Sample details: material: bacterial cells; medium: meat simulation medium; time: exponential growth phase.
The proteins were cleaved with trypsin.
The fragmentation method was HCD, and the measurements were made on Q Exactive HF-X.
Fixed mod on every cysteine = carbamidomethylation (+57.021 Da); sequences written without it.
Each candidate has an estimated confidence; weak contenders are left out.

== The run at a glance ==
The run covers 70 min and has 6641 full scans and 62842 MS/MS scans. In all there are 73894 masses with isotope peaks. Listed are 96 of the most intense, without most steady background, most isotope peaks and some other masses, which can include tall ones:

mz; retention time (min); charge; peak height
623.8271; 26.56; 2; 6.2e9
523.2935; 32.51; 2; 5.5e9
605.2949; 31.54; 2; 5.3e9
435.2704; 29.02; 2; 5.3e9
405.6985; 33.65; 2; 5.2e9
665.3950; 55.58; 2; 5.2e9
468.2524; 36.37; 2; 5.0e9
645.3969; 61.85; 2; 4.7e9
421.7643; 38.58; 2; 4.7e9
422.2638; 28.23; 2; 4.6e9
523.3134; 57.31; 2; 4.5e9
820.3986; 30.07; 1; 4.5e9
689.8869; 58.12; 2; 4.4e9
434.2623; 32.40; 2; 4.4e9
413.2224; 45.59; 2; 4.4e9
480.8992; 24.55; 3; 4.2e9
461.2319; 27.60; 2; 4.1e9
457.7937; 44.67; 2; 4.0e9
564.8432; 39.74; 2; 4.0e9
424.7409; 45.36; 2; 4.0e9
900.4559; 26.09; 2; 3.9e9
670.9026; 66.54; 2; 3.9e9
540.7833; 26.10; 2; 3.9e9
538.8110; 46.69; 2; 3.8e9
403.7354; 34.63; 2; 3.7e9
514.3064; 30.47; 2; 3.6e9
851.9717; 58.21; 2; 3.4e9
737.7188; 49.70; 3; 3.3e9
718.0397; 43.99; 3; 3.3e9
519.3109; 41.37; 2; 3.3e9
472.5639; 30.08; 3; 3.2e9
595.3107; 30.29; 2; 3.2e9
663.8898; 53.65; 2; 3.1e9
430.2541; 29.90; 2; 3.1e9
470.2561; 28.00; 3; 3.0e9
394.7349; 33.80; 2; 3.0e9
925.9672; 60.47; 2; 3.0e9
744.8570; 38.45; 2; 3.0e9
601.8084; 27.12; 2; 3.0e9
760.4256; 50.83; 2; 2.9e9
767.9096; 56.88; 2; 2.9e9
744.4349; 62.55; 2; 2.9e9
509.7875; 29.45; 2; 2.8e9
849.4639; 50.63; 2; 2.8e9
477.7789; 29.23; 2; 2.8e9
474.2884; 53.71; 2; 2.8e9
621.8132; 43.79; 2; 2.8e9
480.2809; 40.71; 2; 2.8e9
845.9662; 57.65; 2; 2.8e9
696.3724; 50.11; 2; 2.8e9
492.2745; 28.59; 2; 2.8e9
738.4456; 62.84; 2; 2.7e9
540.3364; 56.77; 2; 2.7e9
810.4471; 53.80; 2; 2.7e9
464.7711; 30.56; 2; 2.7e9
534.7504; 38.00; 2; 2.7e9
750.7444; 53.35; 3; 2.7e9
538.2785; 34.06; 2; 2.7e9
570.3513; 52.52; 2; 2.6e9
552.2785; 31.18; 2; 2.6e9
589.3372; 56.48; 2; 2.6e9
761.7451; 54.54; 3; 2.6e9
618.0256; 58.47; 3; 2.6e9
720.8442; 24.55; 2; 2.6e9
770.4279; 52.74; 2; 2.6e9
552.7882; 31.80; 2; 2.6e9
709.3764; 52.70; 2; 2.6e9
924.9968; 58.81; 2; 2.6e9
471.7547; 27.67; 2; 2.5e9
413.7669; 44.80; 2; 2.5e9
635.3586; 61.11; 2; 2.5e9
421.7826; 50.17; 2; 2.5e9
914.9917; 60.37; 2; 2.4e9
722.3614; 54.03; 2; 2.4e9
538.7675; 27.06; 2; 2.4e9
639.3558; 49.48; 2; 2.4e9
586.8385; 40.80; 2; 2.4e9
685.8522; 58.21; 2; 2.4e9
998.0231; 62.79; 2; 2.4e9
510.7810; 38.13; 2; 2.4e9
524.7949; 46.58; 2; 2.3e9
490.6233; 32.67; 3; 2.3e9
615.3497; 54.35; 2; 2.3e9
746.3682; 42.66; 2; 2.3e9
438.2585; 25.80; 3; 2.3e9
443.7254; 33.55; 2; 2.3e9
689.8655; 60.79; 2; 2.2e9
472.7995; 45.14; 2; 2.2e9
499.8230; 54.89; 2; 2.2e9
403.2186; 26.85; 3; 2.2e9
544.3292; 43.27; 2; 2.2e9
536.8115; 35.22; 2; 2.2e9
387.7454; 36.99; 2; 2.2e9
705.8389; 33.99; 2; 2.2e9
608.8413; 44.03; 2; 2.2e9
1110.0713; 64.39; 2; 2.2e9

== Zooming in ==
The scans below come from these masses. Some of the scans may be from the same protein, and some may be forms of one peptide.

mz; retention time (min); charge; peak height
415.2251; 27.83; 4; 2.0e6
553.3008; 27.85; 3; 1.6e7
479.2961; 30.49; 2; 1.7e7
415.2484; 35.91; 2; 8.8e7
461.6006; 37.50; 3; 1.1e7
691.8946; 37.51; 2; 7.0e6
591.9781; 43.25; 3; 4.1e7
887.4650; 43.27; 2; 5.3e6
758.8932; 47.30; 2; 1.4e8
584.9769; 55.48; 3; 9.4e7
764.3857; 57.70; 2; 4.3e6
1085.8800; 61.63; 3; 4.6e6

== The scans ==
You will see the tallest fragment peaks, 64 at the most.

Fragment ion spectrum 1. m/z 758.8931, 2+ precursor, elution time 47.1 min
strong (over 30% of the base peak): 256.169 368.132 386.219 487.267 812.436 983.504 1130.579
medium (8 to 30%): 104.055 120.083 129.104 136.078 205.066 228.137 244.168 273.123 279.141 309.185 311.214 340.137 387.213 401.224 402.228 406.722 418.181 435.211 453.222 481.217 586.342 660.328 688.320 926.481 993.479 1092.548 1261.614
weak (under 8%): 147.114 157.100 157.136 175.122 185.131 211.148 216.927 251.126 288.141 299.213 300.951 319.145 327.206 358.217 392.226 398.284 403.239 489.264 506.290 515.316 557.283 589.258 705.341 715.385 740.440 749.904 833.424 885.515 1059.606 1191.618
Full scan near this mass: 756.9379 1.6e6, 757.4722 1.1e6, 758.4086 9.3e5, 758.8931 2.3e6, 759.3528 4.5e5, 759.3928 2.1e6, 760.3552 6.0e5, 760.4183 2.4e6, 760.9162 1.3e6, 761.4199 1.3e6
What it could be:
- VGVMFGNPEVTPGGR, 99%
Source protein: Protein RecA (recA, A0AAW9K4X1)
Fragment matches:
y8: 812.436
y10: 983.504
y11: 1130.579
b3: 256.169
y4: 386.219
y5: 487.267
y9: 926.481
Imm-F: 120.083
y12: 1261.614
a2: 129.104
b7-17: 688.320
b4: 387.213
y6: 586.342
GVMF internal: 435.211
y8(2+): 406.722
Imm-M: 104.055
GVM internal: 288.141
b2: 157.100
b7: 705.341
y1: 175.122
y7: 715.385
FGN internal: 319.145
y11-17(2+): 557.283

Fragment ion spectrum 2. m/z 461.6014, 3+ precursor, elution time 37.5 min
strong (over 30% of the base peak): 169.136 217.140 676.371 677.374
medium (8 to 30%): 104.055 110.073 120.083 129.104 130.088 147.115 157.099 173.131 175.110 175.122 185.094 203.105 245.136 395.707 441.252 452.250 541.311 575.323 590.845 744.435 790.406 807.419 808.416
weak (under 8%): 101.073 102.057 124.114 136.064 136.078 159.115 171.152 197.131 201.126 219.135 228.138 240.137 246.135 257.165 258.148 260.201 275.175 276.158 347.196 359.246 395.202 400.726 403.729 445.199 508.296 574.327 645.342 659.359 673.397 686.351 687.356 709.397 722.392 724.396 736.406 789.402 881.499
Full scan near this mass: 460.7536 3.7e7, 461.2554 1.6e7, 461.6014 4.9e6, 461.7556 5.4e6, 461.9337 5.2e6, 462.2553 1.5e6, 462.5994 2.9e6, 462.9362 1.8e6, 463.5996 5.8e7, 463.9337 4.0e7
What it could be:
- TTVSLHAVAEVQK, 99%
Source protein: Protein RecA (recA, A0AAW9K4X1)
Fragment matches:
y1-17: 130.088
y1-18: 129.104
y1: 147.115
y8(2+): 441.252
a2: 175.110
Imm-H: 110.073
y11(2+): 590.845
y7: 744.435
y10(2+): 541.311
b2-18: 185.094
b2: 203.105
y2-17: 258.148
y6: 673.397
Imm-Q: 101.073
y5: 574.327
y2: 275.175
y8: 881.499
Imm-E: 102.057
y2-18: 257.165

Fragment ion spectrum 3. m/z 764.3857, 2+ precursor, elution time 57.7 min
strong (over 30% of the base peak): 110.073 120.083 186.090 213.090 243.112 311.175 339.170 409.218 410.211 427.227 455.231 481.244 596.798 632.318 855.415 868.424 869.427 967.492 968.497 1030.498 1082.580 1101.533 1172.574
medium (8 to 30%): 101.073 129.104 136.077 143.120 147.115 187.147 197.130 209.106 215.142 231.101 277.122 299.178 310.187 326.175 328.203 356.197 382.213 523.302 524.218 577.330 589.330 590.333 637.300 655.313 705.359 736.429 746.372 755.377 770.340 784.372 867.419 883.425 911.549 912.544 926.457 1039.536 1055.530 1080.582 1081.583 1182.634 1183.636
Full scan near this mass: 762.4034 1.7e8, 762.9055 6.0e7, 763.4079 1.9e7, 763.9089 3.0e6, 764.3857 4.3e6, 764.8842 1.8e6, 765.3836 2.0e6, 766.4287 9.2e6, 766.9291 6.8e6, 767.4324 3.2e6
What it could be:
- QGGIAAFIDAEHALD, 99%
Source protein: Protein RecA (recA, A0AAW9K4X1)
Fragment matches:
b5-17: 410.211
b4-17: 339.170
b3: 243.112
y4: 455.231
y11: 1172.574
y9: 1030.498
Imm-F: 120.083
b2: 186.090
y10: 1101.533
b12-18(2+): 596.798
b6-17: 481.244
Imm-H: 110.073
b13-18(2+): 632.318
y8: 883.425
a1: 101.073
a4: 328.203
precursor-18(2+): 755.377
y7: 770.340
y6-18: 637.300
b4: 356.197
b11-18: 1055.530
y6: 655.313
HA internal: 209.106

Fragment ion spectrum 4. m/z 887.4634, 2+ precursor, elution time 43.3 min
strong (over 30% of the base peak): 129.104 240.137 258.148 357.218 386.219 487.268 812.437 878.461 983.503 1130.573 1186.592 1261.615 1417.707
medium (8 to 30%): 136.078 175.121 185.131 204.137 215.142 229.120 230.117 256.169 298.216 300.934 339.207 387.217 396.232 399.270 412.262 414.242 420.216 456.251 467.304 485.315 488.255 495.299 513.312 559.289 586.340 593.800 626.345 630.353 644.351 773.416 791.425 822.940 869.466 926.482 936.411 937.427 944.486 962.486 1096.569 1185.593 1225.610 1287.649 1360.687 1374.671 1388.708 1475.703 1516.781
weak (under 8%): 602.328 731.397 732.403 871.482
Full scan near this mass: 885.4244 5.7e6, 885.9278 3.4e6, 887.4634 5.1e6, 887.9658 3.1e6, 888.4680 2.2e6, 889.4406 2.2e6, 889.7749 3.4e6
Relative to scan 1, this peptide measures about 257.14 Da heavier. The peaks in common include that scan's y4, y5, y6, y8, y9, y10, y11 and y12. Moved by the same mass: that scan's b2 to 414.242 (b4 here), b3 to 513.312 (b5 here), b4 to 644.351 (b6 here), b7 to 962.486 (b9 here).
What it could be:
- EKVGVMFGNPEVTPGGR, 99%
Source protein: Protein RecA (recA, A0AAW9K4X1)
Fragment matches:
y12: 1261.615
y8: 812.437
y4: 386.219
y10: 983.503
y11: 1130.573
b2-18: 240.137
precursor-18(2+): 878.461
y14: 1417.707
b3: 357.218
y5: 487.268
b2: 258.148
y15: 1516.781
b5-18: 495.299
b9: 962.486
b12: 1287.649
b5: 513.312
y9: 926.482
b3-18: 339.207
b6: 644.351
VGV internal: 256.169
y6: 586.340
y13: 1360.687
y1: 175.121
b4: 414.242
b13: 1388.708
b6-18: 626.345
y16(2+): 822.940
b7-18: 773.416
a5: 485.315
EV internal: 229.120
b7: 791.425
b4-18: 396.232
b9-18: 944.486
Probable second peptide in the scan: LAITSTPNQDTPLSEGK, charge 2, m/z 886.47; its peaks: b2 185.131, y2 204.137, b3 298.216, y4 420.216, y6 630.353, y11 1185.593

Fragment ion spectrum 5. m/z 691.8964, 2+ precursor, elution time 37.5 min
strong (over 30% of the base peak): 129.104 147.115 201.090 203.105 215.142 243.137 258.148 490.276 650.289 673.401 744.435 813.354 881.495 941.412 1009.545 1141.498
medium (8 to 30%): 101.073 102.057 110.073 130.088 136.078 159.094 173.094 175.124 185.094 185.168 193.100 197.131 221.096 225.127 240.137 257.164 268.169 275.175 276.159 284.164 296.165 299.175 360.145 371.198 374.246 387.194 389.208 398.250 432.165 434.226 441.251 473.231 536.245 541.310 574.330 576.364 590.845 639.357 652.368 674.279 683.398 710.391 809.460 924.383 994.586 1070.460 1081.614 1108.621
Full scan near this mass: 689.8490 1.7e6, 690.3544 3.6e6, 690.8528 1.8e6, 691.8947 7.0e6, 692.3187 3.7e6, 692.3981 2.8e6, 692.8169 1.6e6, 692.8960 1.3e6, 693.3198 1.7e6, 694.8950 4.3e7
The same neutral mass as scan 2, in a different charge state and at about the same time. The peaks in common include that scan's y2, y5, y6, y7, y8, y8(2+), y10(2+) and y11(2+).
What it could be:
- TTVSLHAVAEVQK, 99%
Source protein: Protein RecA (recA, A0AAW9K4X1)
Fragment matches:
y1-18: 129.104
y8: 881.495
y1: 147.115
y7: 744.435
AE internal: 201.090
y2-17: 258.148
y6: 673.401
b10: 1009.545
b2: 203.105
y1-17: 130.088
y11(2+): 590.845
Imm-E: 102.057
y10: 1081.614
y10(2+): 541.310
b3-18: 284.164
b4-18: 371.198
y8(2+): 441.251
Imm-Q: 101.073
Imm-H: 110.073
y5: 574.330
y3: 374.246
y2: 275.175
b2-18: 185.094
b7: 710.391
y2-18: 257.164
AE-28 internal: 173.094
b8: 809.460
b4: 389.208
b11: 1108.621
b6: 639.357
y9: 994.586
Probable second peptide in the scan: ELAEQYNMEEK, charge 2, m/z 692.32; its peaks: b2 243.137, y2 276.159, y4 536.245, y5 650.289, y6 813.354, y7 941.412, y8 1070.460, y9 1141.498

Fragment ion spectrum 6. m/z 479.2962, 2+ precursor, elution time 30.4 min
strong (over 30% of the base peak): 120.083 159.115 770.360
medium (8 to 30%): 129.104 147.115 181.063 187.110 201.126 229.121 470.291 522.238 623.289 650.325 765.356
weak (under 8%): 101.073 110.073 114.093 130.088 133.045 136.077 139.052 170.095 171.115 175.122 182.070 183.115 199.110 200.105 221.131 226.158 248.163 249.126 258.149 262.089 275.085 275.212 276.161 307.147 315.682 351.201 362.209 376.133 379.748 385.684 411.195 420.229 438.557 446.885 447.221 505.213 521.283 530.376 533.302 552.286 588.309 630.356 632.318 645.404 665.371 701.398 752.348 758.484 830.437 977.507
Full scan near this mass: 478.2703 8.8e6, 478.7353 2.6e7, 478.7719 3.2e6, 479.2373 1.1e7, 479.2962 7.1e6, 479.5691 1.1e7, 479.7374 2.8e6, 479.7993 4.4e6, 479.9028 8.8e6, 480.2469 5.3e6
What it could be:
- QALDAALKK, 90%
Source protein: Protein RecA (recA, A0AAW9K4X1)
Fragment matches:
y1-18: 129.104
precursor-18(2+): 470.291
y1: 147.115
y1-17: 130.088
y6: 645.404
y5: 530.376
y7: 758.484
y2: 275.212
b6-18: 552.286
b7-18: 665.371
b4-17: 411.195
b2: 200.105
a1: 101.073
y7(2+): 379.748
Probable second peptide in the scan: NM(ox)PTFEAPKEEK, charge 3, m/z 479.57; its peaks: b2 262.089, y2 276.161, y4 533.302, y5 630.356, y6 701.398, y7 830.437, y8 977.507

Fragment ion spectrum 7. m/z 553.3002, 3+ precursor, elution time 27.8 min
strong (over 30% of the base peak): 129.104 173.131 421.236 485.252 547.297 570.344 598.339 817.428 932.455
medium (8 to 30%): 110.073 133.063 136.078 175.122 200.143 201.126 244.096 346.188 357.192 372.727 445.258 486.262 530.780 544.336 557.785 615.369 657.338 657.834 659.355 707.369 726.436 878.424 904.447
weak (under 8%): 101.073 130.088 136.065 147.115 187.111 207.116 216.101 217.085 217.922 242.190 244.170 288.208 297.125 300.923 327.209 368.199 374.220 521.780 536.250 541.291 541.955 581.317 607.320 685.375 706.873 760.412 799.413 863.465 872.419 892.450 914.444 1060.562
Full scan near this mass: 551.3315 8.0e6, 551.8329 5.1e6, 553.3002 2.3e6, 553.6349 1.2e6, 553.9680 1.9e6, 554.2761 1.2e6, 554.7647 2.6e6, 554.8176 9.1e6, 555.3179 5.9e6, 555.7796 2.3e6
What it could be:
- RAEQIKN(deam)GTDVVGNR, 99%
Source protein: Protein RecA (recA, A0AAW9K4X1)
Fragment matches:
y9: 932.455
b5: 598.339
a5: 570.344
b4: 485.252
precursor-18(3+): 547.297
y8: 817.428
b7(2+): 421.236
y4: 445.258
b6: 726.436
y3: 346.188
y6: 659.355
y1: 175.122
y13-18(2+)+i: 707.369
b10(2+): 557.785
y10(2+): 530.780
b3: 357.192
y7: 760.412
y9-18: 914.444
y13-18(2+): 706.873
Imm-Q: 101.073
y10: 1060.562
y8-18: 799.413
b11(2+): 607.320
IK internal: 242.190
b5-17: 581.317
TD internal: 217.085
y10-18(2+): 521.780

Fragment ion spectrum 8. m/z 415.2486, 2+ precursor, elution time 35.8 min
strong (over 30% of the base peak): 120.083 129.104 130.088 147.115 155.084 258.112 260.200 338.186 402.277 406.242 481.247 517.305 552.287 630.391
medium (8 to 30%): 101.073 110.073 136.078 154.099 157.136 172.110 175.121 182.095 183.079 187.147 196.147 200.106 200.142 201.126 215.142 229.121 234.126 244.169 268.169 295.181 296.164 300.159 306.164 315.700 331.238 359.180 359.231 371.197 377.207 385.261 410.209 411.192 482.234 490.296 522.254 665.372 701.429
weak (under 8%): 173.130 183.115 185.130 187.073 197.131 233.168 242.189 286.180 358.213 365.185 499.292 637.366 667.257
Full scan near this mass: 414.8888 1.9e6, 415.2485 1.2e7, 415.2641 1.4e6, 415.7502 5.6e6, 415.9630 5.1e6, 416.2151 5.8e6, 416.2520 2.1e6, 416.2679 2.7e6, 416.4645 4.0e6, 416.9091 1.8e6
Compared with scan 6, this peptide measures about 128.10 Da lighter. Recurring here: that scan's b2 and y1. Moved by the same mass, divided by the ion's charge: scan 6's y5 to 402.277 (y4 here), y6 to 517.305 (y5 here), y7 to 630.391 (y6 here), y7(2+) to 315.700 (y6(2+) here).
What it could be:
- QALDAALK, 99%
Source protein: Protein RecA (recA, A0AAW9K4X1)
Fragment matches:
y5: 517.305
precursor-18(2+): 406.242
y1: 147.115
y1-18: 129.104
b6-18: 552.287
y4: 402.277
y1-17: 130.088
y6: 630.391
y2: 260.200
DAA internal: 258.112
b5-18: 481.247
y3: 331.238
b4-18: 410.209
ALDA internal: 371.197
b2-18: 182.095
AL-28 internal: 157.136
b4-17: 411.192
LD internal: 229.121
b2-17: 183.079
a2: 172.110
b5-17: 482.234
y7: 701.429
a1: 101.073
b7-18: 665.372
b3-17: 296.164
LD-28 internal: 201.126
ALD internal: 300.159
y6(2+): 315.700
b3-18: 295.181
b2: 200.106
y2-18: 242.189
AL internal: 185.130
y5-18: 499.292
DA internal: 187.073

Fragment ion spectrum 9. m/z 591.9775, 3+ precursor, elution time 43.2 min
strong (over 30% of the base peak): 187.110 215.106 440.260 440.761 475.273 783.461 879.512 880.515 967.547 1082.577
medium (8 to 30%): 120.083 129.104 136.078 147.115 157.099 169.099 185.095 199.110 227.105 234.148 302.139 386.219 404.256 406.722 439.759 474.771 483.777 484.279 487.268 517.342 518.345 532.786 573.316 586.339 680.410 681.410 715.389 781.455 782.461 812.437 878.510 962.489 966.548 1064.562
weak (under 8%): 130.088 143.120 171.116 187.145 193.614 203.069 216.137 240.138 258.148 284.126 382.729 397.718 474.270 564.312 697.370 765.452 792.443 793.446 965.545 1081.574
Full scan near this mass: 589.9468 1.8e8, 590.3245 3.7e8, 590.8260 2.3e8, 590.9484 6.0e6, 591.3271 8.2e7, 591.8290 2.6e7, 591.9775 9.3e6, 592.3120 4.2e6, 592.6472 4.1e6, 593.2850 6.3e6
The same neutral mass as scan 4, at another charge and at about the same time. Recurring here: that scan's b2, b9, y4, y5, y6 and y8.
What it could be:
- EKVGVMFGNPEVTPGGR, 90%
Source protein: Protein RecA (recA, A0AAW9K4X1)
Fragment matches:
y6: 586.339
y4: 386.219
y5: 487.268
y8(2+): 406.722
y8: 812.437
b4-17(2+): 199.110
Imm-F: 120.083
y7: 715.389
b9: 962.489
b2-18: 240.138
y8-18(2+): 397.718
y4(2+): 193.614
b2: 258.148
y7-18: 697.370

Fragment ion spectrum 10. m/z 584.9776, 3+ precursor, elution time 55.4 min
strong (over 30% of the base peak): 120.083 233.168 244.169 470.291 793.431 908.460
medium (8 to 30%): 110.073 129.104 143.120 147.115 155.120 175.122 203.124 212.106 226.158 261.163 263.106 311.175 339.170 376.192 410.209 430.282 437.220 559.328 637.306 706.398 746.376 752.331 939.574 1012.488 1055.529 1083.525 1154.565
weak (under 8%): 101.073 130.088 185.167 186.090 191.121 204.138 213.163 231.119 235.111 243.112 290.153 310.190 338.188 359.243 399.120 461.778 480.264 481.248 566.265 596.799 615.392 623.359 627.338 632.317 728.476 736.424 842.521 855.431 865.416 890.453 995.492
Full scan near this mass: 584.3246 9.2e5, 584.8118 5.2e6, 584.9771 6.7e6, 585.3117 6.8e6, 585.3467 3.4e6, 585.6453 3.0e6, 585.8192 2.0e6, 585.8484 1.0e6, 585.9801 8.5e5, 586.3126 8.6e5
Relative to scan 3, the neutral mass is about 225.15 Da heavier. Shared peaks include scan 3's b2 and b3. Shifted by that mass: scan 3's y7 to 995.492 (y9 here).
What it could be:
- QGGIAAFIDAEHALDPK, 90%
Source protein: Protein RecA (recA, A0AAW9K4X1)
Fragment matches:
y2: 244.169
Imm-F: 120.083
b11-18: 1055.529
b4-17: 339.170
y1-18: 129.104
y1: 147.115
b15-18(2+): 746.376
y2-18: 226.158
b5-17: 410.209
HALD internal: 437.220
Imm-H: 110.073
y9: 995.492
b12-18(2+): 596.799
b3: 243.112
b2: 186.090
b13-18(2+): 632.317
b6-17: 481.248
AAF internal: 290.153
b4-18: 338.188
y1-17: 130.088
b6-18: 480.264
a1: 101.073
b7-18: 627.338
Probable second peptide in the scan: LFDSFEAALR, charge 2, m/z 584.81; its peaks: y1 175.122, b2 261.163, y3 359.243, b3 376.192, y4 430.282, y5 559.328, y6 706.398, y7 793.431, y8 908.460

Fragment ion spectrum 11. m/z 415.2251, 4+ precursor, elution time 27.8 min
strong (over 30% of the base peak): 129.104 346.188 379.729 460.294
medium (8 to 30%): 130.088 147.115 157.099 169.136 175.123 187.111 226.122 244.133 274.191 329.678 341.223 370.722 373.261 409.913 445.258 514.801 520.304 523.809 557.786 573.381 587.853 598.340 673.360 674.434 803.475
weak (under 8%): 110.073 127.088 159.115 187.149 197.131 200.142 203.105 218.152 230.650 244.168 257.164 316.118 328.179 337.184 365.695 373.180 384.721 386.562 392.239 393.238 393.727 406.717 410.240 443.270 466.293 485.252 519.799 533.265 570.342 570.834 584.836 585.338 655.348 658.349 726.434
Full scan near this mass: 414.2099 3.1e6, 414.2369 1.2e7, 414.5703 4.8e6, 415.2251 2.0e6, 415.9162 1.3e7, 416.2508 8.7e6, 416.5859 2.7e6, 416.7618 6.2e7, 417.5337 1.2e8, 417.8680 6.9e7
The same neutral mass as scan 7, at another charge and at about the same time. Recurring here: scan 7's b4, b5, b6, b10(2+), y1, y3 and y4.
What it could be:
- RAEQIKN(deam)GTDVVGNR, 85%
- none of these, 15%
Source protein: Protein RecA (recA, A0AAW9K4X1)
Fragment matches:
y3: 346.188
b10(2+): 557.786
y4: 445.258
y1: 175.123
b5: 598.340
b6: 726.434
b4: 485.252
y3-18: 328.179
a5: 570.342

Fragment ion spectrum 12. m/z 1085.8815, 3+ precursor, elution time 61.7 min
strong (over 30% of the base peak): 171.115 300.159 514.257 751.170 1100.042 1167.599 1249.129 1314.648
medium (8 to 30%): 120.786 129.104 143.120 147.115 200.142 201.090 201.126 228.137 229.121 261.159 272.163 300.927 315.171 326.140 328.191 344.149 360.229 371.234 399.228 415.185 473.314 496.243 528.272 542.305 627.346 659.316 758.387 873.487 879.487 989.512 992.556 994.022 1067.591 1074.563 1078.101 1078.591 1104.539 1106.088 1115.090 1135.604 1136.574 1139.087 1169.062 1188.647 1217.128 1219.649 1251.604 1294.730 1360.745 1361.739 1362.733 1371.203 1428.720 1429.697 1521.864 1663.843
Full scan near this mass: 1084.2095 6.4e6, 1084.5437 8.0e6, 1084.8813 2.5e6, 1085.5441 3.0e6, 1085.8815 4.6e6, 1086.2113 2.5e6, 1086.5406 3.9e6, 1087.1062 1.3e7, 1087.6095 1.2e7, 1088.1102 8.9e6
What it could be:
- VAEVDIMYGEGISQVGELLDM(ox)GSEKDIVNK isolated at M+1, 99%
Source protein: Protein RecA (recA, A0AAW9K4X1)
Fragment matches:
b3: 300.159
y22(2+): 1167.599
y23(2+): 1249.129
b2: 171.115
b5: 514.257
y24(2+): 1314.648
y2: 261.159
y18(2+): 989.512
y1-18: 129.104
b6: 627.346
y20(2+): 1074.563
AEVD internal: 415.185
EV internal: 229.121
y10: 1136.574
a2: 143.120
b4: 399.228
y3: 360.229
VDI internal: 328.191
b7: 758.387
a4: 371.234
IS internal: 201.126
a3: 272.163
y4: 473.314
EVD internal: 344.149
AE internal: 201.090
y11: 1251.604
y15: 1663.843
b5-18: 496.243
y21(2+): 1139.087
QV-28 internal: 200.142
y23-64(2+): 1217.128
y25(2+): 1371.203
y1: 147.115
QV internal: 228.137
SQV internal: 315.171
EVD-18 internal: 326.140

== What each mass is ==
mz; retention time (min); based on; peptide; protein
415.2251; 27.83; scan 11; RAEQIKN(deam)GTDVVGNR; recA
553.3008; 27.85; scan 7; RAEQIKN(deam)GTDVVGNR; recA
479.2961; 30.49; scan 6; QALDAALKK; recA
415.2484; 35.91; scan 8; QALDAALK; recA
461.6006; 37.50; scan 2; TTVSLHAVAEVQK; recA
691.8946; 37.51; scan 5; TTVSLHAVAEVQK; recA
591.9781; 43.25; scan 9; EKVGVMFGNPEVTPGGR; recA
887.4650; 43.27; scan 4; EKVGVMFGNPEVTPGGR; recA
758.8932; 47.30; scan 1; VGVMFGNPEVTPGGR; recA
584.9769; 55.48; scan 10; QGGIAAFIDAEHALDPK; recA
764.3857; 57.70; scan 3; QGGIAAFIDAEHALD; recA
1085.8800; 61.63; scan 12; VAEVDIMYGEGISQVGELLDM(ox)GSEKDIVNK isolated at M+1; recA

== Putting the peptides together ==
- Scans 1, 2, 3, 4, 5, 6, 7, 8, 9, 10, 11 and 12: 9 peptides of Protein RecA (recA, A0AAW9K4X1). These scans cover residues 7-15, 72-101, 196-212, 226-240 and 256-285 of its 384 residues.